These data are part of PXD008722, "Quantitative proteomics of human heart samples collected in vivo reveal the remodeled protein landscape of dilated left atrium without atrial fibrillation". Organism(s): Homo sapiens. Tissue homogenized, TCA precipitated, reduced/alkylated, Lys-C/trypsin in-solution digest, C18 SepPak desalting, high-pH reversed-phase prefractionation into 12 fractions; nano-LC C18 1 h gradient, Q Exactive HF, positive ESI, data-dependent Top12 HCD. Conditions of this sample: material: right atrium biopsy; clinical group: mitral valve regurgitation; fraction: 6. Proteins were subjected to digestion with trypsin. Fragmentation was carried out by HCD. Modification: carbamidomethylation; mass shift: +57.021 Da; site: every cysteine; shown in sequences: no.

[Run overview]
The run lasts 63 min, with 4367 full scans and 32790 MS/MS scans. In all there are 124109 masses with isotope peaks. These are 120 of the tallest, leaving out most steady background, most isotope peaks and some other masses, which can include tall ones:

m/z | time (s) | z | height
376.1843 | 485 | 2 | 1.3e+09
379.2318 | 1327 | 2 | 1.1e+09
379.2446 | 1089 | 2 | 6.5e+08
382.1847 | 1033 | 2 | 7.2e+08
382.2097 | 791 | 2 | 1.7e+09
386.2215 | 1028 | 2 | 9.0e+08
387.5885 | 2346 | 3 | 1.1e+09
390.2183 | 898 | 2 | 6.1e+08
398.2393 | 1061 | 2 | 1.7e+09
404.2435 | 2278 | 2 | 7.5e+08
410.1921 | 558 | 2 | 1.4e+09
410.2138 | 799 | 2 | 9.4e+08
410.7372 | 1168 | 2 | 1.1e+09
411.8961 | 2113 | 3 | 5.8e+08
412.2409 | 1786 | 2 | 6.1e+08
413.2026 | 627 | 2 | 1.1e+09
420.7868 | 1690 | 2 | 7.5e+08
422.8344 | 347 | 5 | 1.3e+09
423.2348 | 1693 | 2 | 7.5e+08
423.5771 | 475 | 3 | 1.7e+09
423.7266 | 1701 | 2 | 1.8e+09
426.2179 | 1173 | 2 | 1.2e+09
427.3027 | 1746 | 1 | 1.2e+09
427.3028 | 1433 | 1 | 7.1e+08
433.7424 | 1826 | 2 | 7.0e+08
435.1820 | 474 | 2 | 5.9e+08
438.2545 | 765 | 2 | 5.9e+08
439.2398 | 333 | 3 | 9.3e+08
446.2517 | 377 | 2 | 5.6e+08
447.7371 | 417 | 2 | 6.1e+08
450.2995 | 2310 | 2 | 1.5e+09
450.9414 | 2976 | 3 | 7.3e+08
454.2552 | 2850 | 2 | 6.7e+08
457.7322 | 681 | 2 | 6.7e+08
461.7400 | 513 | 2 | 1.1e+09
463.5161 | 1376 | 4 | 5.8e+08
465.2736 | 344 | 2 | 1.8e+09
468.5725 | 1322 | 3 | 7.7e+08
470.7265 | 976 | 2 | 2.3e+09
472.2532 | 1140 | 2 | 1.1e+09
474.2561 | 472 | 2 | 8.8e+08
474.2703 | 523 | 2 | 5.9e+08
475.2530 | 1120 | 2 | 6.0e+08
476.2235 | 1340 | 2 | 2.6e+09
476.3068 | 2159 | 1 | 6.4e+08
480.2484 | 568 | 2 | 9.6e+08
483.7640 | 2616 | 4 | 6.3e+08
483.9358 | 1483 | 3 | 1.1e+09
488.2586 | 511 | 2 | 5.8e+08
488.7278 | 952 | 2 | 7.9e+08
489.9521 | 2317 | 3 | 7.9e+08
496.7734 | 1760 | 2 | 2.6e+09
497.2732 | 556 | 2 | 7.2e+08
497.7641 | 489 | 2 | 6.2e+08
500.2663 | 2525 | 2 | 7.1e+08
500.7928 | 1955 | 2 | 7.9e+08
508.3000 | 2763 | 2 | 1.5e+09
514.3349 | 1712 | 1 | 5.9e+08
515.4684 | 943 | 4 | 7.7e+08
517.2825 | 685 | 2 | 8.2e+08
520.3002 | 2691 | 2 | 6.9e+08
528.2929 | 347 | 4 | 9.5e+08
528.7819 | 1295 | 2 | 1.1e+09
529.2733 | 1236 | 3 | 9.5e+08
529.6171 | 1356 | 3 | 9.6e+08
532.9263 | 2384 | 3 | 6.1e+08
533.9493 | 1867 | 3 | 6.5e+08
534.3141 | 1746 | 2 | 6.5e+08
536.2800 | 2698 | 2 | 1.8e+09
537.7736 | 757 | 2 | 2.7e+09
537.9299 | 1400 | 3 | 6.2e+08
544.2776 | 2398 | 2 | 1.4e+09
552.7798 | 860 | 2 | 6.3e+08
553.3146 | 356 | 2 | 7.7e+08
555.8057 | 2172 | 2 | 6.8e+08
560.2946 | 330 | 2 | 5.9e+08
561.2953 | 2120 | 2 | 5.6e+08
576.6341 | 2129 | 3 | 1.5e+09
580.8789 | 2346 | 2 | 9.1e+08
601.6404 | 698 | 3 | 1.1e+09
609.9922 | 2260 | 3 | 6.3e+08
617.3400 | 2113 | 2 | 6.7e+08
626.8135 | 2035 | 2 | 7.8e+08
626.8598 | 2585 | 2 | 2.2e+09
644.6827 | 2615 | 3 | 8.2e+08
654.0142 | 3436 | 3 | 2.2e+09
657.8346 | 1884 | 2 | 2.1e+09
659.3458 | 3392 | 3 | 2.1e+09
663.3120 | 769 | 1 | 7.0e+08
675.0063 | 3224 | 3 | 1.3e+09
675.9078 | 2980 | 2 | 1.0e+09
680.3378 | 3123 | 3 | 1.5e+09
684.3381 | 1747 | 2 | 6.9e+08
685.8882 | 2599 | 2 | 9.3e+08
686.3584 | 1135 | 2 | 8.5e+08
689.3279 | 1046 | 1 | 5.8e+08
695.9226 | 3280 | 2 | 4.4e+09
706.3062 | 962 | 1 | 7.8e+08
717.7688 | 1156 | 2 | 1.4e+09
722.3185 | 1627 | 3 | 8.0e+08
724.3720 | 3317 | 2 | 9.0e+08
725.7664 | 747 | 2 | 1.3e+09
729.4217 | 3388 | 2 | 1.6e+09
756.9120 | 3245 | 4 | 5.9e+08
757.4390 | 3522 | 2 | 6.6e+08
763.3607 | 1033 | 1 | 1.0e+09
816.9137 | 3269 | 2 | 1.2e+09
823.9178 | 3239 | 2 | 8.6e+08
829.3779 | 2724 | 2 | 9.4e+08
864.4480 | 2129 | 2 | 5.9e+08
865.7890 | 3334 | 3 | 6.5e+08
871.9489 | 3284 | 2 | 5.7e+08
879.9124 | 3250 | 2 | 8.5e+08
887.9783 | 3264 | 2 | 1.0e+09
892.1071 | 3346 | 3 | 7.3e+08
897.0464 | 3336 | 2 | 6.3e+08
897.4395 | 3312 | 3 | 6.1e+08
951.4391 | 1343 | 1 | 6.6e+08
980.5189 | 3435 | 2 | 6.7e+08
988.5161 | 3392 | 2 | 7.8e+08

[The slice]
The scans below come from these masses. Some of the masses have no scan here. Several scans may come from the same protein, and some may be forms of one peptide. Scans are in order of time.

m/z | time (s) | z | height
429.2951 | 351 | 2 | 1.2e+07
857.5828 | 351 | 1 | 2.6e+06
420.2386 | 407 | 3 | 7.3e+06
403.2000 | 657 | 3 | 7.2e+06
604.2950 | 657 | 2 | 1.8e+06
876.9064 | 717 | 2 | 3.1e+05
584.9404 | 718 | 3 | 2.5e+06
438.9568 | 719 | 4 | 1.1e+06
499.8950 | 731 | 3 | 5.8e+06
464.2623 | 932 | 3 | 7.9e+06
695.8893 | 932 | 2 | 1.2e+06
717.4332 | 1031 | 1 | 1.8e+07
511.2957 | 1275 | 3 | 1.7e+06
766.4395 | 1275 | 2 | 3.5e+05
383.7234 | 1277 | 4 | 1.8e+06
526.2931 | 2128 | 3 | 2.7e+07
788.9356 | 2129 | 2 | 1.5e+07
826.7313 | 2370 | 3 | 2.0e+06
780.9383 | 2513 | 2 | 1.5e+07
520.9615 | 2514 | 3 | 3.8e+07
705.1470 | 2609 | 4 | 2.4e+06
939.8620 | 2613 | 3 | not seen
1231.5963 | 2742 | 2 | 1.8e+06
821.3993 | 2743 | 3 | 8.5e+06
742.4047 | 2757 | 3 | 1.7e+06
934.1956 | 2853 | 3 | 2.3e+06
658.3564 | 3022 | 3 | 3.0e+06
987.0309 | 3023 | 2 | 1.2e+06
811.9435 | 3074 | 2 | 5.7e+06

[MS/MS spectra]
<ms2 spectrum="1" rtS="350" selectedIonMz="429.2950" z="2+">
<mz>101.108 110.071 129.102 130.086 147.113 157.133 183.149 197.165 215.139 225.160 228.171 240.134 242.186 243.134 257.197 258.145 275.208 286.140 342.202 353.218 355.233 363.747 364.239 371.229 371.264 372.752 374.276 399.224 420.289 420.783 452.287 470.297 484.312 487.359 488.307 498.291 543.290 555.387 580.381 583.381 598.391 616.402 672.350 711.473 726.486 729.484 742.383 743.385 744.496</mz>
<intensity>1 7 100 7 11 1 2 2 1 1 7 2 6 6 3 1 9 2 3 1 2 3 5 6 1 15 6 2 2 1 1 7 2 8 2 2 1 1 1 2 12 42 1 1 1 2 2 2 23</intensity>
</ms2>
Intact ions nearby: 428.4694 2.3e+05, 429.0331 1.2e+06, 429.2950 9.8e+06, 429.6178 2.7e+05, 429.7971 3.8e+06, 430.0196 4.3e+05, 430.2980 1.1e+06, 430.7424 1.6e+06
Candidate sequences:
* IKEIVKK, 90%
Explained peaks: 147.113: y(1); 275.208: y(2); 374.276: y(3); 487.359: y(4); 616.402: y(5); 744.496: y(6); 372.752: y(6)++; 242.186: b(2); 371.229: b(3); 484.312: b(4); 583.381: b(5); 711.473: b(6); 129.102: y(1)-H2O; 130.086: y(1)-NH3; 257.197: y(2)-H2O; 598.391: y(5)-H2O; 726.486: y(6)-H2O; 363.747: y(6)-H2O++; 364.239: y(6)-NH3++; 225.160: b(2)-NH3; 353.218: b(3)-H2O; 555.387: a(5); 420.289: parent-H2O++; 420.783: parent-NH3++; 215.139: internal-EI-CO; 228.171: internal-VK; 240.134: internal-KE-H2O; 243.134: internal-EI; 258.145: internal-KE; 342.202: internal-EIV; 470.297: internal-KEIV; 101.108: immonium K

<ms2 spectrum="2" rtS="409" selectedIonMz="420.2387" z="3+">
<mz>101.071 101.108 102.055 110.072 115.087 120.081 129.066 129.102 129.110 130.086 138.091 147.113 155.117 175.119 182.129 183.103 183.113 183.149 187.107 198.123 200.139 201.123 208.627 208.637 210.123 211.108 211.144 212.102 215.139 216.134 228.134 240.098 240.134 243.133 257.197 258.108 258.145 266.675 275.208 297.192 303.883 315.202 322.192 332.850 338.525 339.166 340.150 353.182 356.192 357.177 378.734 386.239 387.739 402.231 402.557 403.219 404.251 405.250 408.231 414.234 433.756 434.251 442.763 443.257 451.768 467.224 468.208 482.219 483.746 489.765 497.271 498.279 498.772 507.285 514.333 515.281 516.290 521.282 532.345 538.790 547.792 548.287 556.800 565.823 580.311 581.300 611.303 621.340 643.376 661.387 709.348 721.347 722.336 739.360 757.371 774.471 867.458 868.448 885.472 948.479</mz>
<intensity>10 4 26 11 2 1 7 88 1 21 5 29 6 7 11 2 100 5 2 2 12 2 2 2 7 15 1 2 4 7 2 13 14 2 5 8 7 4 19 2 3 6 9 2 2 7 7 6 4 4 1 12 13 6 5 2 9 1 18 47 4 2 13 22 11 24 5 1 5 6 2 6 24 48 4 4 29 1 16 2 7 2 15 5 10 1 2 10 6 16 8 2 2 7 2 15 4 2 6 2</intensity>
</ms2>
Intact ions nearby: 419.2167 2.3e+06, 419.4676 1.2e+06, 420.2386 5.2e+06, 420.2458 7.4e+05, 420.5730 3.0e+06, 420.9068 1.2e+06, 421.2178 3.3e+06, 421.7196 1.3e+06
Candidate sequences:
* QVEQLEKEKK, 99%
Source protein: Eukaryotic translation initiation factor 3 subunit A (EIF3A, Q14152)
Explained peaks: 147.113: y(1); 275.208: y(2); 404.251: y(3); 532.345: y(4); 266.675: y(4)++; 661.387: y(5); 774.471: y(6); 387.739: y(6)++; 451.768: y(7)++; 516.290: y(8)++; 565.823: y(9)++; 228.134: b(2); 357.177: b(3); 556.800: b(9)++; 129.102: y(1)-H2O; 130.086: y(1)-NH3; 257.197: y(2)-H2O; 386.239: y(3)-H2O; 514.333: y(4)-H2O; 643.376: y(5)-H2O; 322.192: y(5)-H2O++; 378.734: y(6)-H2O++; 442.763: y(7)-H2O++; 443.257: y(7)-NH3++; 507.285: y(8)-H2O++; 210.123: b(2)-H2O; 211.108: b(2)-NH3; 339.166: b(3)-H2O; 340.150: b(3)-NH3; 467.224: b(4)-H2O; 468.208: b(4)-NH3; 580.311: b(5)-H2O; 709.348: b(6)-H2O; 483.746: b(8)-H2O++; 547.792: b(9)-H2O++; 548.287: b(9)-NH3++; 101.071: a(1); 200.139: a(2); 414.234: parent-H2O+++; 215.139: internal-LE-CO; 240.098: internal-EQ-H2O; 240.134: internal-EK-H2O; 243.133: internal-LE; 258.108: internal-EQ; 258.145: internal-EK; 515.281: internal-EKEK; 101.108: immonium K; 102.055: immonium E

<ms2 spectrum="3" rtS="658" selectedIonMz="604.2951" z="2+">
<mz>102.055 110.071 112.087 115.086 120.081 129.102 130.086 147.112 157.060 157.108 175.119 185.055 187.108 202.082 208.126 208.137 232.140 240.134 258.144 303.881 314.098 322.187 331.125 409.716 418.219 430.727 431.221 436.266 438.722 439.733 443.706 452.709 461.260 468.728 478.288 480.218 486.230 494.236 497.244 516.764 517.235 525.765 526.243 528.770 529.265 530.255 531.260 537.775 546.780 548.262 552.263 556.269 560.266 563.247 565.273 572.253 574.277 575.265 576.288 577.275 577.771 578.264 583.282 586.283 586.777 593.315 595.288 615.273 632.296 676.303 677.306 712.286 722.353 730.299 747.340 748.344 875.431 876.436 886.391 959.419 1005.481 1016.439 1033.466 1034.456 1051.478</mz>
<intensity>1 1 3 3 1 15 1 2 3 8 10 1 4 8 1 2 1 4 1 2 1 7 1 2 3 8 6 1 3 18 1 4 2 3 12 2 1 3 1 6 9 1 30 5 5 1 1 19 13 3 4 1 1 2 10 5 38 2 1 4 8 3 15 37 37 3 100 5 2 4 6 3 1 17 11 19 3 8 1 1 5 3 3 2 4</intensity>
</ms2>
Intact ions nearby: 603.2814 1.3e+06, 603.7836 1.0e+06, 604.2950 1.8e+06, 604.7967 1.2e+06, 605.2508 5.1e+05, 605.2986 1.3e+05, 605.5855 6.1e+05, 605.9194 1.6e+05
Candidate sequences:
* DVDREDRFR, 99%
Source protein: Eukaryotic translation initiation factor 3 subunit A (EIF3A, Q14152)
Explained peaks: 175.119: y(1); 322.187: y(2); 478.288: y(3); 593.315: y(4); 722.353: y(5); 439.733: y(6)++; 497.244: y(7)++; 546.780: y(8)++; 486.230: b(4); 615.273: b(5); 730.299: b(6); 886.391: b(7); 443.706: b(7)++; 1033.466: b(8); 517.235: b(8)++; 157.108: y(1)-H2O; 461.260: y(3)-NH3; 576.288: y(4)-NH3; 430.727: y(6)-H2O++; 431.221: y(6)-NH3++; 537.775: y(8)-H2O++; 712.286: b(6)-H2O; 1016.439: b(8)-NH3; 187.108: a(2); 595.288: parent-H2O++; 102.055: immonium E; 112.087: immonium R-NH3; 120.081: immonium F
Looks chimeric with: SNEKAEEWGR [z=2] - 202.082: b(2); 232.140: y(2); 331.125: b(3); 418.219: y(3); 530.255: b(5); 676.303: y(5); 747.340: y(6); 875.431: y(7)

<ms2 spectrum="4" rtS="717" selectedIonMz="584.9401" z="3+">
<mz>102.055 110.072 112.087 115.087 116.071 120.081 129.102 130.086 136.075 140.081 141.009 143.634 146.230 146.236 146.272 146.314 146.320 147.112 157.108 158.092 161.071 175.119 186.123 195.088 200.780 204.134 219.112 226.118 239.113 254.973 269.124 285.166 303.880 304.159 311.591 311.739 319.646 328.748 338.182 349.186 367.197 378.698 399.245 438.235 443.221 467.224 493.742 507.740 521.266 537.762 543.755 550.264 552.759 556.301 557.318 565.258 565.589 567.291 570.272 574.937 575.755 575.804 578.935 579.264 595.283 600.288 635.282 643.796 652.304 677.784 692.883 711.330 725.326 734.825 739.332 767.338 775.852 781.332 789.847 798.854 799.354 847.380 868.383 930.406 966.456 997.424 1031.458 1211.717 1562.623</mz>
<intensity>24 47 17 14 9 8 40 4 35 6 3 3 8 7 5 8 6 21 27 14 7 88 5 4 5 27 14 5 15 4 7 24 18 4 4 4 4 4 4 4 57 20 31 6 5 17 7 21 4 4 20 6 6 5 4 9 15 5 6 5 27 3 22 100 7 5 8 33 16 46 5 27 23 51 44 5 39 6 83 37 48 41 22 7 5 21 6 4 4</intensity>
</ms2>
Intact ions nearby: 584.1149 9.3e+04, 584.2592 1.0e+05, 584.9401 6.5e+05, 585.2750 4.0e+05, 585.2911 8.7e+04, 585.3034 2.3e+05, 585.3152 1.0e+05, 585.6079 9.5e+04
Candidate sequences:
* RQPW[Dioxidation]REESGQYER, 90%
Source protein: Sorbin and SH3 domain-containing protein 1 (SORBS1, Q9BX66)
Explained peaks: 175.119: y(1); 304.159: y(2); 467.224: y(3); 595.283: y(4); 652.304: y(5); 739.332: y(6); 868.383: y(7); 997.424: y(8); 734.825: y(11)++; 798.854: y(12)++; 285.166: b(2); 600.288: b(4); 378.698: b(5)++; 443.221: b(6)++; 507.740: b(7)++; 643.796: b(10)++; 725.326: b(11)++; 789.847: b(12)++; 157.108: y(1)-H2O; 158.092: y(1)-NH3; 635.282: y(5)-NH3; 677.784: y(10)-NH3++; 781.332: b(12)-NH3++; 578.935: parent-H2O+++; 579.264: parent-NH3+++; 226.118: internal-QP; 102.055: immonium E; 112.087: immonium R-NH3; 136.075: immonium Y; 799.354: y(12)++ iso1

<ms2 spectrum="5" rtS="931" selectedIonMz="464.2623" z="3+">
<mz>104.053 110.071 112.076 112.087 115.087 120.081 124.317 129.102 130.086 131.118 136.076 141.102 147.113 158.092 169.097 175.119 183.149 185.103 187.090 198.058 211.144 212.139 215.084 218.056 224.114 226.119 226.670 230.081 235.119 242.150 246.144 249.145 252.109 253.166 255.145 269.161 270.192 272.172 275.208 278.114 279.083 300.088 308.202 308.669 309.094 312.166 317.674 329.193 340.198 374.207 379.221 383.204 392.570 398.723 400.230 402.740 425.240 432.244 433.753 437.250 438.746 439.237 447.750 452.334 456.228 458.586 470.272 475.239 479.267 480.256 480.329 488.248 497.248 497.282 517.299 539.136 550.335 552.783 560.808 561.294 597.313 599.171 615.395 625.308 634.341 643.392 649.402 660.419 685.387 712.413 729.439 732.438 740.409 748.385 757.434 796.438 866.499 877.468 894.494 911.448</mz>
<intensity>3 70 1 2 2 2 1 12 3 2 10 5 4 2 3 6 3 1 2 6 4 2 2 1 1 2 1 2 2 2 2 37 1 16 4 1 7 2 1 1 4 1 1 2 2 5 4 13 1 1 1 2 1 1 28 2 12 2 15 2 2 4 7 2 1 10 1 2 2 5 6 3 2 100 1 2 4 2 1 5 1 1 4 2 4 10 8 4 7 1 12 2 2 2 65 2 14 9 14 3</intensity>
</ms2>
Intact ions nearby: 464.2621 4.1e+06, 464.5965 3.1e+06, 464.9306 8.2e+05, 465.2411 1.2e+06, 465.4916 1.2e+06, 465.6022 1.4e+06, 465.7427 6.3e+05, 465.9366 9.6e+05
Candidate sequences:
* LRPLYNHPAGPR, 99%
Source protein: Mitochondrial pyruvate carrier 2 (MPC2, O95563)
Explained peaks: 175.119: y(1); 272.172: y(2); 329.193: y(3); 400.230: y(4); 497.282: y(5); 249.145: y(5)++; 634.341: y(6); 317.674: y(6)++; 748.385: y(7); 911.448: y(8); 456.228: y(8)++; 561.294: y(10)++; 270.192: b(2); 480.329: b(4); 643.392: b(5); 757.434: b(6); 379.221: b(6)++; 894.494: b(7); 447.750: b(7)++; 158.092: y(1)-NH3; 255.145: y(2)-NH3; 312.166: y(3)-NH3; 383.204: y(4)-NH3; 480.256: y(5)-NH3; 552.783: y(10)-NH3++; 253.166: b(2)-NH3; 740.409: b(6)-NH3; 877.468: b(7)-NH3; 438.746: b(7)-H2O++; 439.237: b(7)-NH3++; 452.334: a(4); 615.395: a(5); 729.439: a(6); 866.499: a(7); 458.586: parent-NH3+++; 141.102: internal-PA-CO; 169.097: internal-PA; 183.149: internal-PL-CO; 211.144: internal-PL; 224.114: internal-NH-CO; 226.119: internal-PAG; 235.119: internal-HP; 252.109: internal-NH; 278.114: internal-YN; 374.207: internal-PLY; 488.248: internal-PLYN; 625.308: internal-PLYNH; 110.071: immonium H; 112.087: immonium R-NH3; 136.076: immonium Y

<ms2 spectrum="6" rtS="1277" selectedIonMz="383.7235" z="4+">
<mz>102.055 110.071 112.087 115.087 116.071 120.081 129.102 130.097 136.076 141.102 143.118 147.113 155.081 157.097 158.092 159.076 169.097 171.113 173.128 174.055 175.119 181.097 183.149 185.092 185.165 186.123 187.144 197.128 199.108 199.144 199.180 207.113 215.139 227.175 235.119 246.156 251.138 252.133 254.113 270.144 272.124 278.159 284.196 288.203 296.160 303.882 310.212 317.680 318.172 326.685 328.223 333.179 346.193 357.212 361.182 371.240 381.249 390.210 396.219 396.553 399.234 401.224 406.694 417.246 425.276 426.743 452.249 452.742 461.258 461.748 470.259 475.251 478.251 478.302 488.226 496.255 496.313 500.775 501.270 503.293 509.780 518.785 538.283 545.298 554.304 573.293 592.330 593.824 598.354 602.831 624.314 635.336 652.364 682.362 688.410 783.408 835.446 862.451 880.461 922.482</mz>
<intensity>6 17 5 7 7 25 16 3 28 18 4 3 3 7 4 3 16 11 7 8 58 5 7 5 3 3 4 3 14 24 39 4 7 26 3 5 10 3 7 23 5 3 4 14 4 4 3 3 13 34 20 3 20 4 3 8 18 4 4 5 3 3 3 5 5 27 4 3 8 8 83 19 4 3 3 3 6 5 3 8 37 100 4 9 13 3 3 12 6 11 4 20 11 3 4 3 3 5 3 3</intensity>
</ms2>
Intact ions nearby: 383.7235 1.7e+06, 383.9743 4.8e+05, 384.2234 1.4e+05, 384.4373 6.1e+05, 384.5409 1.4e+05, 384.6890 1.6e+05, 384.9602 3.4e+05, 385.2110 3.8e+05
Candidate sequences:
* LITPAPSSLPHSRR, 99%
Source protein: Sorbin and SH3 domain-containing protein 1 (SORBS1, Q9BX66)
Explained peaks: 175.119: y(1); 278.159: y(4)++; 652.364: y(5); 326.685: y(5)++; 426.743: y(7)++; 470.259: y(8)++; 518.785: y(9)++; 346.193: y(9)+++; 554.304: y(10)++; 602.831: y(11)++; 227.175: b(2); 328.223: b(3); 425.276: b(4); 496.313: b(5); 158.092: y(1)-NH3; 401.224: y(3)-NH3; 538.283: y(4)-NH3; 635.336: y(5)-NH3; 317.680: y(5)-H2O++; 318.172: y(5)-NH3++; 835.446: y(7)-NH3; 922.482: y(8)-NH3; 461.258: y(8)-H2O++; 461.748: y(8)-NH3++; 509.780: y(9)-H2O++; 545.298: y(10)-H2O++; 593.824: y(11)-H2O++; 310.212: b(3)-H2O; 478.302: b(5)-H2O; 592.330: b(12)-H2O++; 199.180: a(2); 141.102: internal-PA-CO; 157.097: internal-PS-CO; 169.097: internal-PA; 171.113: internal-TP-CO; 181.097: internal-TP-H2O; 185.092: internal-PS; 187.144: internal-IT-CO; 197.128: internal-IT-H2O; 199.108: internal-TP; 215.139: internal-IT; 235.119: internal-PH; 252.133: internal-TPA-H2O; 254.113: internal-PSS-H2O; 270.144: internal-TPA; 272.124: internal-PSS; 478.251: internal-PHSR; 110.071: immonium H; 112.087: immonium R-NH3

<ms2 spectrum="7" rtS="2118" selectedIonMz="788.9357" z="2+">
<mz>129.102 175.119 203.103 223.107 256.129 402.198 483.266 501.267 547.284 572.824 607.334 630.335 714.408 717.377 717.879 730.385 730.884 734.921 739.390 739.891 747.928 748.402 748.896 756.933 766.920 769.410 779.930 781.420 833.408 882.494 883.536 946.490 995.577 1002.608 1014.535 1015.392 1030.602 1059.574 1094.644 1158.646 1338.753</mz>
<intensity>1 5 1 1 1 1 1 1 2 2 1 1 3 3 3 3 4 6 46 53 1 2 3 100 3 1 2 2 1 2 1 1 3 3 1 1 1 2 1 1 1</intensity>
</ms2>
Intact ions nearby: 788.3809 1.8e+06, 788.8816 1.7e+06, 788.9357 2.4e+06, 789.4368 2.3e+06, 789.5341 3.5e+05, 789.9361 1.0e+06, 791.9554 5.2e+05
Candidate sequences:
* TTAQVLIRFPM[Oxidation]QR, 90%
Source protein: Aldo-keto reductase family 1 member B1 (AKR1B1, P15121)
Explained peaks: 175.119: y(1); 203.103: b(2); 402.198: b(4); 501.267: b(5); 883.536: b(8); 1030.602: b(9); 483.266: y(4)-CH4SO; 630.335: y(5)-CH4SO; 833.408: y(6)-NH3; 946.490: y(7)-NH3; 1059.574: y(8)-NH3; 1158.646: y(9)-NH3; 256.129: b(3)-H2O; 1338.753: b(12)-CH4SO; 1002.608: a(9); 756.933: parent-CH4SO++; 779.930: parent-H2O++

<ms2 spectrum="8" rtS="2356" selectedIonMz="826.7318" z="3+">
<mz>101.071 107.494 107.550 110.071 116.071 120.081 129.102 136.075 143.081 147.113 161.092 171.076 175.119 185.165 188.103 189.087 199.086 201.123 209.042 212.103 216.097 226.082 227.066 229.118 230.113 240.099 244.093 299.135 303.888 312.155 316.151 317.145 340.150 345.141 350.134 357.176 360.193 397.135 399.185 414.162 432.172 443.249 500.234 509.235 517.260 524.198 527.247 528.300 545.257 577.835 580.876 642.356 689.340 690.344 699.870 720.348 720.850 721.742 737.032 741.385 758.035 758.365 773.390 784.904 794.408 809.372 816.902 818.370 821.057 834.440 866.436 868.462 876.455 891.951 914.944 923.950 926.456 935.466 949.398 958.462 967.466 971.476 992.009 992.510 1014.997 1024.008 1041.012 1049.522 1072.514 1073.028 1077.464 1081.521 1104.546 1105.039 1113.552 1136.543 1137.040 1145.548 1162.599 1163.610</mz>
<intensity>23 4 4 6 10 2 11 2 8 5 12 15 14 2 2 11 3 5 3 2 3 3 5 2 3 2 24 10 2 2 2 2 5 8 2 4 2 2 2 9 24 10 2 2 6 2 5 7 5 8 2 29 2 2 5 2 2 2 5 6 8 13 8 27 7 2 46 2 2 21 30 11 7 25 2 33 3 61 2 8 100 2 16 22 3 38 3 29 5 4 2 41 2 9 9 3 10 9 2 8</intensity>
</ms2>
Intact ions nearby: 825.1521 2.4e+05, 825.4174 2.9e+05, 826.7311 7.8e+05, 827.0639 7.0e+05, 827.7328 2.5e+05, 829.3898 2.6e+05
Candidate sequences:
* STQDLSDVSM[Oxidation]DEVGIPLRNTER, 99%
Source protein: Sorbin and SH3 domain-containing protein 1 (SORBS1, Q9BX66)
Explained peaks: 175.119: y(1); 443.249: y(7)++; 528.300: y(9)++; 577.835: y(10)++; 642.356: y(11)++; 699.870: y(12)++; 773.390: y(13)++; 816.902: y(14)++; 866.436: y(15)++; 923.950: y(16)++; 967.466: y(17)++; 1024.008: y(18)++; 1081.521: y(19)++; 1145.548: y(20)++; 189.087: b(2); 317.145: b(3); 432.172: b(4); 545.257: b(5); 868.462: y(7)-NH3; 741.385: y(13)-CH4SO++; 784.904: y(14)-CH4SO++; 834.440: y(15)-CH4SO++; 891.951: y(16)-CH4SO++; 914.944: y(16)-H2O++; 935.466: y(17)-CH4SO++; 958.462: y(17)-H2O++; 992.009: y(18)-CH4SO++; 1014.997: y(18)-H2O++; 1049.522: y(19)-CH4SO++; 1072.514: y(19)-H2O++; 1113.552: y(20)-CH4SO++; 1136.543: y(20)-H2O++; 1137.040: y(20)-NH3++; 171.076: b(2)-H2O; 299.135: b(3)-H2O; 414.162: b(4)-H2O; 527.247: b(5)-H2O; 161.092: a(2); 517.260: a(5); 821.057: parent-NH3+++; 188.103: internal-NT-CO; 201.123: internal-LS; 212.103: internal-TQ-H2O; 216.097: internal-NT; 229.118: internal-DL; 230.113: internal-TQ; 244.093: internal-QD; 316.151: internal-DLS; 345.141: internal-TQD; 357.176: internal-QDL; 101.071: immonium Q; 992.510: y(18)-CH4SO++ iso1

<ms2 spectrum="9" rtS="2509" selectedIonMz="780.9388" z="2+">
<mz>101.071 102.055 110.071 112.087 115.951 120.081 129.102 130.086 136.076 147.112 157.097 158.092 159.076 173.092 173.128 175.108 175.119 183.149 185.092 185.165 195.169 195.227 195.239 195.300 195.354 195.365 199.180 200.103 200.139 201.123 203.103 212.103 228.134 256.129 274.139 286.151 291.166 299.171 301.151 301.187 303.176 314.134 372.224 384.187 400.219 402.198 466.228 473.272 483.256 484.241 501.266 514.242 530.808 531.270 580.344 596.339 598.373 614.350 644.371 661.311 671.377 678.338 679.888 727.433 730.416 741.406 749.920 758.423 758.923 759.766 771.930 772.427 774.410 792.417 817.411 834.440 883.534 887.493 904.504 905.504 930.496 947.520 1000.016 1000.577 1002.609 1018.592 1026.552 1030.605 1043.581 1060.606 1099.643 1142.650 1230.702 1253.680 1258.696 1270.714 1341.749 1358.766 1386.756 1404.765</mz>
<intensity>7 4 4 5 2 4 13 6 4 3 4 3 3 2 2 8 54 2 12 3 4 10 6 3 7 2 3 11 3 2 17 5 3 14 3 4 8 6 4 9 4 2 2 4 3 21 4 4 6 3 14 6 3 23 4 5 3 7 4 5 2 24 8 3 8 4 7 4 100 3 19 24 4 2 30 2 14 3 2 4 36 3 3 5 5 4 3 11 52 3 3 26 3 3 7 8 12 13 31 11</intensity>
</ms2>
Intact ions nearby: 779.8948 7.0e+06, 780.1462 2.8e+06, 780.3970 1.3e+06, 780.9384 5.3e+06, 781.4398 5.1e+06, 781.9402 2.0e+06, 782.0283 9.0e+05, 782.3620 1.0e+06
Compared with scan 7, this peptide measures about 15.99 Da lighter. Shared peaks include that scan's b(2), b(4), b(5), b(8), b(9) and y(1).
Candidate sequences:
* TTAQVLIRFPMQR, 99%
Source protein: Aldo-keto reductase family 1 member B1 (AKR1B1, P15121)
Explained peaks: 175.119: y(1); 303.176: y(2); 531.270: y(4); 678.338: y(5); 834.440: y(6); 947.520: y(7); 1060.606: y(8); 530.808: y(8)++; 580.344: y(9)++; 644.371: y(10)++; 1358.766: y(11); 679.888: y(11)++; 730.416: y(12)++; 203.103: b(2); 274.139: b(3); 402.198: b(4); 501.266: b(5); 614.350: b(6); 727.433: b(7); 883.534: b(8); 1030.605: b(9); 1258.696: b(11); 1386.756: b(12); 158.092: y(1)-NH3; 286.151: y(2)-NH3; 514.242: y(4)-NH3; 661.311: y(5)-NH3; 817.411: y(6)-NH3; 930.496: y(7)-NH3; 1043.581: y(8)-NH3; 1142.650: y(9)-NH3; 1270.714: y(10)-NH3; 1341.749: y(11)-NH3; 671.377: y(11)-NH3++; 185.092: b(2)-H2O; 256.129: b(3)-H2O; 384.187: b(4)-H2O; 483.256: b(5)-H2O; 484.241: b(5)-NH3; 596.339: b(6)-H2O; 175.108: a(2); 473.272: a(5); 1002.609: a(9); 1230.702: a(11); 771.930: parent-H2O++; 772.427: parent-NH3++; 173.092: internal-TA; 200.103: internal-AQ; 200.139: internal-QV-CO; 228.134: internal-QV; 299.171: internal-AQV; 301.151: internal-TAQ; 400.219: internal-TAQV; 101.071: immonium Q; 112.087: immonium R-NH3; 120.081: immonium F

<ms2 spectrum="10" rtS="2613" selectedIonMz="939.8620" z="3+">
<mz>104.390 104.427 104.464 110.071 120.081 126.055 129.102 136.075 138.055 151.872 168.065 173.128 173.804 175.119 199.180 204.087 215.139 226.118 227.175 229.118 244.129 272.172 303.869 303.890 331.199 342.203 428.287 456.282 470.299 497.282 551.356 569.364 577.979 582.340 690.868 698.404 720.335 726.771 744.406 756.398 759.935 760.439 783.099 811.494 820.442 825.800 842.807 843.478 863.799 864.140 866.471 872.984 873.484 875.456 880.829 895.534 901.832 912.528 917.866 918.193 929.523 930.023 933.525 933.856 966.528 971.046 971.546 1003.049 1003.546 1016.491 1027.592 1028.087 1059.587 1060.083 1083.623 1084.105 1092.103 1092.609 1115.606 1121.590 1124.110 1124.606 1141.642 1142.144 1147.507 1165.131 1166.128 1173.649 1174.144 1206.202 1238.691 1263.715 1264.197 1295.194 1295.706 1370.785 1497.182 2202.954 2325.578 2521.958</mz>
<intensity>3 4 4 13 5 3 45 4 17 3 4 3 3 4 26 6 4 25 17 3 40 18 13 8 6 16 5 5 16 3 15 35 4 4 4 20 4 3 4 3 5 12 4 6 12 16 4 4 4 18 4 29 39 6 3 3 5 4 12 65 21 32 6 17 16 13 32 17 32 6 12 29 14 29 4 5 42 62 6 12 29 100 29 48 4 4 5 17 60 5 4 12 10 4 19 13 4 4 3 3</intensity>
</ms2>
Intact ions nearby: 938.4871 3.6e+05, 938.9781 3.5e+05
Candidate sequences:
* LLDKVELM[Oxidation]LPEKLRPLYNHPAGPR selected as M+2, 99%
Source protein: Mitochondrial pyruvate carrier 2 (MPC2, O95563)
Explained peaks: 175.119: y(1); 272.172: y(2); 497.282: y(5); 1121.590: y(10); 759.935: y(13)++; 872.984: y(15)++; 929.523: y(16)++; 1003.049: y(17)++; 1059.587: y(18)++; 1124.110: y(19)++; 1173.649: y(20)++; 1295.194: y(22)++; 863.799: y(22)+++; 227.175: b(2); 342.203: b(3); 470.299: b(4); 569.364: b(5); 698.404: b(6); 811.494: b(7); 971.046: y(17)-CH4SO++; 1027.592: y(18)-CH4SO++; 1092.103: y(19)-CH4SO++; 1115.606: y(19)-NH3++; 1141.642: y(20)-CH4SO++; 1165.131: y(20)-NH3++; 551.356: b(5)-H2O; 1263.715: b(22)-H2O++; 1264.197: b(22)-NH3++; 199.180: a(2); 917.866: parent-CH4SO+++; 933.525: parent-NH3+++; 226.118: internal-PAG; 456.282: internal-LDKV; 110.071: immonium H; 136.075: immonium Y; 760.439: y(13)++ iso1; 864.140: y(22)+++ iso1; 873.484: y(15)++ iso1; 918.193: parent-CH4SO+++ iso1; 930.023: y(16)++ iso1; 933.856: parent-NH3+++ iso1; 971.546: y(17)-CH4SO++ iso1; 1003.546: y(17)++ iso1; 1028.087: y(18)-CH4SO++ iso1; 1060.083: y(18)++ iso1; 1092.609: y(19)-CH4SO++ iso1; 1124.606: y(19)++ iso1; 1142.144: y(20)-CH4SO++ iso1; 1174.144: y(20)++ iso1; 1295.706: y(22)++ iso1

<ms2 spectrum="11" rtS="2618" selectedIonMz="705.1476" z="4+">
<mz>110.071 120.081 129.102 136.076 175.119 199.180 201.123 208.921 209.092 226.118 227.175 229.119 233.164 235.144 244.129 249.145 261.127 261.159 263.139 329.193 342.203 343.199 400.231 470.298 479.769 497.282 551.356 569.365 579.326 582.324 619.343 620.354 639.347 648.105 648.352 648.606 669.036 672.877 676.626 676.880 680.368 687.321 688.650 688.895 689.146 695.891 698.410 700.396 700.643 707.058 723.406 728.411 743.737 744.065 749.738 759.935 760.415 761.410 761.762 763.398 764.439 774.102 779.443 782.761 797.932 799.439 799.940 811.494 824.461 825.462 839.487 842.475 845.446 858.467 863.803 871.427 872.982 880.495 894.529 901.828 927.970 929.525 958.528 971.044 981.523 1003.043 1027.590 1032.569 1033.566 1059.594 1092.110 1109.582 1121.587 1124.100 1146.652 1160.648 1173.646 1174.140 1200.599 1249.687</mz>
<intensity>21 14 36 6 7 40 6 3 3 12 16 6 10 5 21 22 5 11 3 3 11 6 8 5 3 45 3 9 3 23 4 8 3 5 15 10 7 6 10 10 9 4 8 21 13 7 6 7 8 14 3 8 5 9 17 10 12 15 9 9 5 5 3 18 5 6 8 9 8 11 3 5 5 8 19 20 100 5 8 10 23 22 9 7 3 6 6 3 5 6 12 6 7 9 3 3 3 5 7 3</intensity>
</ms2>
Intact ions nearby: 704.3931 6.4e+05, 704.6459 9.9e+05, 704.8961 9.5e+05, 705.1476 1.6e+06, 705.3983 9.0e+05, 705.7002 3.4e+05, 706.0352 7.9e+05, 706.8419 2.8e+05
Candidate sequences:
* LLDKVELM[Oxidation]LPEKLRPLYNHPAGPR selected as M+2, 99%
Source protein: Mitochondrial pyruvate carrier 2 (MPC2, O95563)
Explained peaks: 175.119: y(1); 329.193: y(3); 400.231: y(4); 497.282: y(5); 249.145: y(5)++; 1121.587: y(10); 639.347: y(11)++; 695.891: y(12)++; 759.935: y(13)++; 824.461: y(14)++; 872.982: y(15)++; 582.324: y(15)+++; 929.525: y(16)++; 1003.043: y(17)++; 669.036: y(17)+++; 1059.594: y(18)++; 1124.100: y(19)++; 749.738: y(19)+++; 1173.646: y(20)++; 782.761: y(20)+++; 825.462: y(21)+++; 619.343: y(21)++++; 863.803: y(22)+++; 648.105: y(22)++++; 227.175: b(2); 342.203: b(3); 470.298: b(4); 569.365: b(5); 698.410: b(6); 811.494: b(7); 958.528: b(8); 479.769: b(8)++; 971.044: y(17)-CH4SO++; 1027.590: y(18)-CH4SO++; 1092.110: y(19)-CH4SO++; 551.356: b(5)-H2O; 894.529: b(8)-CH4SO; 839.487: b(14)-NH3++; 199.180: a(2); 688.650: parent-CH4SO++++; 700.396: parent-NH3++++; 201.123: internal-LD-CO; 226.118: internal-PAG; 229.119: internal-LD; 244.129: internal-DK; 261.127: internal-LM[Oxidation]; 343.199: internal-DKV; 110.071: immonium H; 136.076: immonium Y; 648.352: y(22)++++ iso1; 648.606: y(22)++++ iso2; 688.895: parent-CH4SO++++ iso1; 689.146: parent-CH4SO++++ iso2; 700.643: parent-NH3++++ iso1; 1174.140: y(20)++ iso1

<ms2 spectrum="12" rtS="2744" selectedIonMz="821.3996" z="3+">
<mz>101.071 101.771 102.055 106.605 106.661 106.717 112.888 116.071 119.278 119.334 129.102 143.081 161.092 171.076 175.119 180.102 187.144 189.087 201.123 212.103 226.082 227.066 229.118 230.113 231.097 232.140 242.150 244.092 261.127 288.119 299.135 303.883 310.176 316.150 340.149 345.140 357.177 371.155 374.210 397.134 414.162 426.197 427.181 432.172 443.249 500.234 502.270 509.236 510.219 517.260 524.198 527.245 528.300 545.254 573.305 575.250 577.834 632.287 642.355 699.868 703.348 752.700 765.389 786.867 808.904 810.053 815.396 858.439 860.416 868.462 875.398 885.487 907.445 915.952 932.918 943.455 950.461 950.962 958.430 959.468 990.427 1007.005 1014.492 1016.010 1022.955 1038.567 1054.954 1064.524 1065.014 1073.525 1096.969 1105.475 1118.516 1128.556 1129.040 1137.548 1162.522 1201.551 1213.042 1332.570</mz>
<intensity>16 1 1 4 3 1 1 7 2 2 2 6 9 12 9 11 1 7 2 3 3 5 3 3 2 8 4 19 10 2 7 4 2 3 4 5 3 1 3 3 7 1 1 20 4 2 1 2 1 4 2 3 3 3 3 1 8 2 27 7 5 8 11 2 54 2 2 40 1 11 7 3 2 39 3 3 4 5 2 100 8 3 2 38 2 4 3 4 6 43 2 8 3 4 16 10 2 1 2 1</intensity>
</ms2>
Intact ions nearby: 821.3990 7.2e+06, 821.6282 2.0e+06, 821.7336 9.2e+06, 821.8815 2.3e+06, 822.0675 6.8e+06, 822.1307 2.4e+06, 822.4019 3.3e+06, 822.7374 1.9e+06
Relative to scan 8, this peptide measures about 16.00 Da lighter. Recurring here: that scan's b(4), b(5), y(1), y(7)++, y(9)++, y(10)++, y(11)++ and y(12)++. Shifted by that mass, divided by the ion's charge: scan 8's y(13)++ to 765.389, y(14)++ to 808.904, y(15)++ to 858.439, y(16)++ to 915.952, y(17)++ to 959.468.
Candidate sequences:
* STQDLSDVSMDEVGIPLRNTER, 99%
Source protein: Sorbin and SH3 domain-containing protein 1 (SORBS1, Q9BX66)
Explained peaks: 175.119: y(1); 885.487: y(7); 443.249: y(7)++; 528.300: y(9)++; 577.834: y(10)++; 642.355: y(11)++; 699.868: y(12)++; 765.389: y(13)++; 808.904: y(14)++; 858.439: y(15)++; 915.952: y(16)++; 959.468: y(17)++; 1016.010: y(18)++; 1073.525: y(19)++; 1137.548: y(20)++; 189.087: b(2); 432.172: b(4); 545.254: b(5); 632.287: b(6); 868.462: y(7)-NH3; 1038.567: y(9)-NH3; 907.445: y(16)-NH3++; 950.461: y(17)-H2O++; 950.962: y(17)-NH3++; 1007.005: y(18)-H2O++; 1064.524: y(19)-H2O++; 1065.014: y(19)-NH3++; 1128.556: y(20)-H2O++; 1129.040: y(20)-NH3++; 171.076: b(2)-H2O; 299.135: b(3)-H2O; 414.162: b(4)-H2O; 527.245: b(5)-H2O; 161.092: a(2); 517.260: a(5); 815.396: parent-H2O+++; 201.123: internal-LS; 212.103: internal-TQ-H2O; 229.118: internal-DL; 230.113: internal-TQ; 231.097: internal-TE; 244.092: internal-QD; 316.150: internal-DLS; 345.140: internal-TQD; 357.177: internal-QDL; 101.071: immonium Q; 102.055: immonium E

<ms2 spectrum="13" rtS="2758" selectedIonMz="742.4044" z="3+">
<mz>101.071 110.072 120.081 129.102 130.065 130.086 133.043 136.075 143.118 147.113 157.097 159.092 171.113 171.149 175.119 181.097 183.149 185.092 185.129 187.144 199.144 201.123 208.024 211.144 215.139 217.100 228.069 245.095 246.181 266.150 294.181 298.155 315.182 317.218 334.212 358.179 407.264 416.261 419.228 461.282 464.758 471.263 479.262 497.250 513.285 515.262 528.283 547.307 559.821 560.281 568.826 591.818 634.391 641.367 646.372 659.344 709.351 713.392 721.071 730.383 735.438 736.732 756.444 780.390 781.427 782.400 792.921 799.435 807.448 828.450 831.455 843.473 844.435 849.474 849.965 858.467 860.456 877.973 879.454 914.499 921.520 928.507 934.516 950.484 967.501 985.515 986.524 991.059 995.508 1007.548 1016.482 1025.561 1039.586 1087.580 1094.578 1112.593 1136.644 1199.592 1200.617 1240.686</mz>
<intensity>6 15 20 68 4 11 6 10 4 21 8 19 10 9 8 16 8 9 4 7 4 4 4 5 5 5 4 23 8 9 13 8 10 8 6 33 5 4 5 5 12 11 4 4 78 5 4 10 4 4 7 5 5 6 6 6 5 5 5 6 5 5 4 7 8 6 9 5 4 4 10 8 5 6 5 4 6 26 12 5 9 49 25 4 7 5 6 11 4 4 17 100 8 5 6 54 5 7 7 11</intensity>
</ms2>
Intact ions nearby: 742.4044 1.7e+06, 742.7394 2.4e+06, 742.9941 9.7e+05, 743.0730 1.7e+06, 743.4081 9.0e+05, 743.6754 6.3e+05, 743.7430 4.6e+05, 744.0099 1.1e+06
Candidate sequences:
* M[Oxidation]PILGLGTWKSPPGQVTEAVK, 99%
Source protein: Aldo-keto reductase family 1 member B1 (AKR1B1, P15121)
Explained peaks: 147.113: y(1); 246.181: y(2); 317.218: y(3); 547.307: y(5); 646.372: y(6); 831.455: y(8); 928.507: y(9); 464.758: y(9)++; 1025.561: y(10); 513.285: y(10)++; 1112.593: y(11); 1240.686: y(12); 792.921: y(15)++; 877.973: y(17)++; 934.516: y(18)++; 991.059: y(19)++; 1039.586: y(20)++; 245.095: b(2); 358.179: b(3); 471.263: b(4); 528.283: b(5); 641.367: b(6); 799.435: b(8); 985.515: b(9); 129.102: y(1)-H2O; 130.086: y(1)-NH3; 315.182: y(6)-NH3++; 1007.548: y(10)-H2O; 1094.578: y(11)-H2O; 181.097: b(2)-CH4SO; 294.181: b(3)-CH4SO; 407.264: b(4)-CH4SO; 634.391: b(7)-CH4SO; 735.438: b(8)-CH4SO; 781.427: b(8)-H2O; 921.520: b(9)-CH4SO; 967.501: b(9)-H2O; 1136.644: b(11)-CH4SO; 591.818: b(11)-H2O++; 217.100: a(2); 721.071: parent-CH4SO+++; 736.732: parent-NH3+++; 143.118: internal-LG-CO; 157.097: internal-SP-CO; 171.113: internal-LG; 183.149: internal-PI-CO; 185.092: internal-SP; 201.123: internal-VT; 211.144: internal-PI; 479.262: internal-PPGQV; 101.071: immonium Q; 159.092: immonium W; 986.524: b(9) iso1

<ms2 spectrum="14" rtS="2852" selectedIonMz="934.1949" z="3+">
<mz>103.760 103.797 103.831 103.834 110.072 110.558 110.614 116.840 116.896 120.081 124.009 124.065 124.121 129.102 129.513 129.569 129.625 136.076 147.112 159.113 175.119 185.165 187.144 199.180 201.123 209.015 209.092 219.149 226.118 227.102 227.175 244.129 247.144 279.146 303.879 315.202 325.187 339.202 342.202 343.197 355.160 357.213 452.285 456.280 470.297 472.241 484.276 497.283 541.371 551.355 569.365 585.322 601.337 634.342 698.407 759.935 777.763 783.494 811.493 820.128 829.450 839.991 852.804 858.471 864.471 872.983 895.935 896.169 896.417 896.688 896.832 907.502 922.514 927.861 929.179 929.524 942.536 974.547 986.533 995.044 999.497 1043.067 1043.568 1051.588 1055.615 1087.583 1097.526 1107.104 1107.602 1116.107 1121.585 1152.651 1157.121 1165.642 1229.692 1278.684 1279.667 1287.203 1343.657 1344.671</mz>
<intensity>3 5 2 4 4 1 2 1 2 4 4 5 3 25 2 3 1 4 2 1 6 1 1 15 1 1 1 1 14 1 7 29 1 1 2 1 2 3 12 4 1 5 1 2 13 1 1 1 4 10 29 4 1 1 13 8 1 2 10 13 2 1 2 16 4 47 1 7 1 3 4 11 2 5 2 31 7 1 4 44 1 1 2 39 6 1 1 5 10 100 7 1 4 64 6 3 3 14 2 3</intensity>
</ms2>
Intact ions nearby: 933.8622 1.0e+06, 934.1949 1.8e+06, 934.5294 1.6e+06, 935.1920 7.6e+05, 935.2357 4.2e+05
Candidate sequences:
* LLDKVELMLPEKLRPLYNHPAGPR selected as M+1, 99%
Source protein: Mitochondrial pyruvate carrier 2 (MPC2, O95563)
Explained peaks: 175.119: y(1); 497.283: y(5); 634.342: y(6); 1121.585: y(10); 759.935: y(13)++; 872.983: y(15)++; 929.524: y(16)++; 995.044: y(17)++; 1051.588: y(18)++; 1116.107: y(19)++; 1165.642: y(20)++; 1229.692: y(21)++; 820.128: y(21)+++; 1287.203: y(22)++; 858.471: y(22)+++; 896.169: y(23)+++; 227.175: b(2); 342.202: b(3); 470.297: b(4); 569.365: b(5); 698.407: b(6); 811.493: b(7); 942.536: b(8); 1055.615: b(9); 839.991: b(14)++; 864.471: y(15)-NH3++; 986.533: y(17)-NH3++; 1043.067: y(18)-NH3++; 1107.104: y(19)-H2O++; 1107.602: y(19)-NH3++; 1157.121: y(20)-NH3++; 1278.684: y(22)-NH3++; 452.285: b(4)-H2O; 551.355: b(5)-H2O; 199.180: a(2); 541.371: a(5); 783.494: a(7); 927.861: parent-H2O+++; 209.092: internal-PE-H2O; 226.118: internal-PAG; 227.102: internal-PE; 244.129: internal-DK; 343.197: internal-DKV; 357.213: internal-LDK; 456.280: internal-LDKV; 472.241: internal-DKVE; 110.072: immonium H; 136.076: immonium Y; 1043.568: y(18)-NH3++ iso1

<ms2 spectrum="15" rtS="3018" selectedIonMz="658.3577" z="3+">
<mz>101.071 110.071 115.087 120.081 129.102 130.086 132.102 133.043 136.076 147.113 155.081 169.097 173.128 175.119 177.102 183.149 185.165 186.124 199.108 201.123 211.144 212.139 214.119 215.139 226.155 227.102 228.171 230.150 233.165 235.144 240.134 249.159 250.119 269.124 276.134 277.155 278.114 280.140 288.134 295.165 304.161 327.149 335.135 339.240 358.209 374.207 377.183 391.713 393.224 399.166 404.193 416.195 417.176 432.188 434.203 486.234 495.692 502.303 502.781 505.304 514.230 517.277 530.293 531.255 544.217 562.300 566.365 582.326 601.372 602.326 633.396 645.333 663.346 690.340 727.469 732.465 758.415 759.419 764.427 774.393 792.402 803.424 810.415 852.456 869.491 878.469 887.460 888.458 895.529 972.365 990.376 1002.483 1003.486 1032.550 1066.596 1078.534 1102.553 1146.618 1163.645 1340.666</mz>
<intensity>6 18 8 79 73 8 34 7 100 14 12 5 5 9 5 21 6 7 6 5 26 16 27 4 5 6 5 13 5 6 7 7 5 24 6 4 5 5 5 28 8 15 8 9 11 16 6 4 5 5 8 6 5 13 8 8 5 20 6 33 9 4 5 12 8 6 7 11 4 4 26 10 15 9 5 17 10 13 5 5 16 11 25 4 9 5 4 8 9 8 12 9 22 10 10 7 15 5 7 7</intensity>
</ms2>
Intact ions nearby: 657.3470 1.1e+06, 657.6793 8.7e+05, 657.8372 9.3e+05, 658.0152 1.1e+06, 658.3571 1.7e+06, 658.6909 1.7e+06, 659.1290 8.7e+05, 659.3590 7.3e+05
Candidate sequences:
* TKQFGTFPGNYVKPLYL, 99%
Source protein: Sorbin and SH3 domain-containing protein 1 (SORBS1, Q9BX66)
Explained peaks: 132.102: y(1); 295.165: y(2); 505.304: y(4); 633.396: y(5); 732.465: y(6); 895.529: y(7); 1066.596: y(9); 1163.645: y(10); 582.326: y(10)++; 230.150: b(2); 358.209: b(3); 562.300: b(5); 663.346: b(6); 810.415: b(7); 1078.534: b(10); 1340.666: b(12); 277.155: y(2)-H2O; 1146.618: y(10)-NH3; 212.139: b(2)-H2O; 645.333: b(6)-H2O; 792.402: b(7)-H2O; 531.255: b(10)-NH3++; 155.081: internal-PG; 183.149: internal-PL-CO; 211.144: internal-PL; 226.155: internal-KP; 228.171: internal-VK; 250.119: internal-NY-CO; 269.124: internal-PGN; 276.134: internal-QF; 278.114: internal-NY; 335.135: internal-GNY; 339.240: internal-KPL; 374.207: internal-PLY; 377.183: internal-NYV; 416.195: internal-FPGN; 432.188: internal-PGNY; 434.203: internal-QFGT; 502.303: internal-KPLY; 101.071: immonium Q; 120.081: immonium F; 136.076: immonium Y

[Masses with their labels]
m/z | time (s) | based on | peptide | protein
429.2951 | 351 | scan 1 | IKEIVKK | -
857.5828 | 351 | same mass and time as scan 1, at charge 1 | IKEIVKK | -
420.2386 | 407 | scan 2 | QVEQLEKEKK | EIF3A
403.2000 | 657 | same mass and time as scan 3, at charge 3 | DVDREDRFR | EIF3A
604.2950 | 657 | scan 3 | DVDREDRFR | EIF3A
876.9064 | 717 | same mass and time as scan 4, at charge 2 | RQPW[Dioxidation]REESGQYER | SORBS1
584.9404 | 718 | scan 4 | RQPW[Dioxidation]REESGQYER | SORBS1
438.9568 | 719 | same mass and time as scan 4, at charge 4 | RQPW[Dioxidation]REESGQYER | SORBS1
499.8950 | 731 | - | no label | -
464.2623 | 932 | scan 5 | LRPLYNHPAGPR | MPC2
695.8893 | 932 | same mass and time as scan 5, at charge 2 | LRPLYNHPAGPR | MPC2
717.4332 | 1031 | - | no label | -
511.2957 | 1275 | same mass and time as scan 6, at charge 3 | LITPAPSSLPHSRR | SORBS1
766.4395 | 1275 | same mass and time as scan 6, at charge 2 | LITPAPSSLPHSRR | SORBS1
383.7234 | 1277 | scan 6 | LITPAPSSLPHSRR | SORBS1
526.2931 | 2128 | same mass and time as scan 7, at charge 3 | TTAQVLIRFPM[Oxidation]QR | AKR1B1
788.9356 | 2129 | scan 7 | TTAQVLIRFPM[Oxidation]QR | AKR1B1
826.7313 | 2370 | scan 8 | STQDLSDVSM[Oxidation]DEVGIPLRNTER | SORBS1
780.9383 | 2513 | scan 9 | TTAQVLIRFPMQR | AKR1B1
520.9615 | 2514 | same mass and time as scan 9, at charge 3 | TTAQVLIRFPMQR | AKR1B1
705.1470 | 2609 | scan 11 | LLDKVELM[Oxidation]LPEKLRPLYNHPAGPR selected as M+2 | MPC2
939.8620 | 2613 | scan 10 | LLDKVELM[Oxidation]LPEKLRPLYNHPAGPR selected as M+2 | MPC2
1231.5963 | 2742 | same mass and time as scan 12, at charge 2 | STQDLSDVSMDEVGIPLRNTER | SORBS1
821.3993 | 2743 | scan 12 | STQDLSDVSMDEVGIPLRNTER | SORBS1
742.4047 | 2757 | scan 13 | M[Oxidation]PILGLGTWKSPPGQVTEAVK | AKR1B1
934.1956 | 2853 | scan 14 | LLDKVELMLPEKLRPLYNHPAGPR selected as M+1 | MPC2
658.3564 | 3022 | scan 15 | TKQFGTFPGNYVKPLYL | SORBS1
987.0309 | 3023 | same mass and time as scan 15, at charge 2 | TKQFGTFPGNYVKPLYL | SORBS1
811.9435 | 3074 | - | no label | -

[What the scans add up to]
- Scans 2 and 3: 2 peptides of Eukaryotic translation initiation factor 3 subunit A (EIF3A, Q14152). These scans cover residues 673-682 and 1232-1240 of its 1382 residues.
- Scans 4, 6, 8, 12 and 15: 4 peptides of Sorbin and SH3 domain-containing protein 1 (SORBS1, Q9BX66). These scans cover residues 369-390, 962-975, 1117-1129 and 1276-1292 of its 1292 residues.
- Scans 5, 10, 11 and 14: 2 peptides of Mitochondrial pyruvate carrier 2 (MPC2, O95563). These scans cover residues 16-39 of its 127 residues.
- Scans 7, 9 and 13: 2 peptides of Aldo-keto reductase family 1 member B1 (AKR1B1, P15121). These scans cover residues 13-33 and 244-256 of its 316 residues.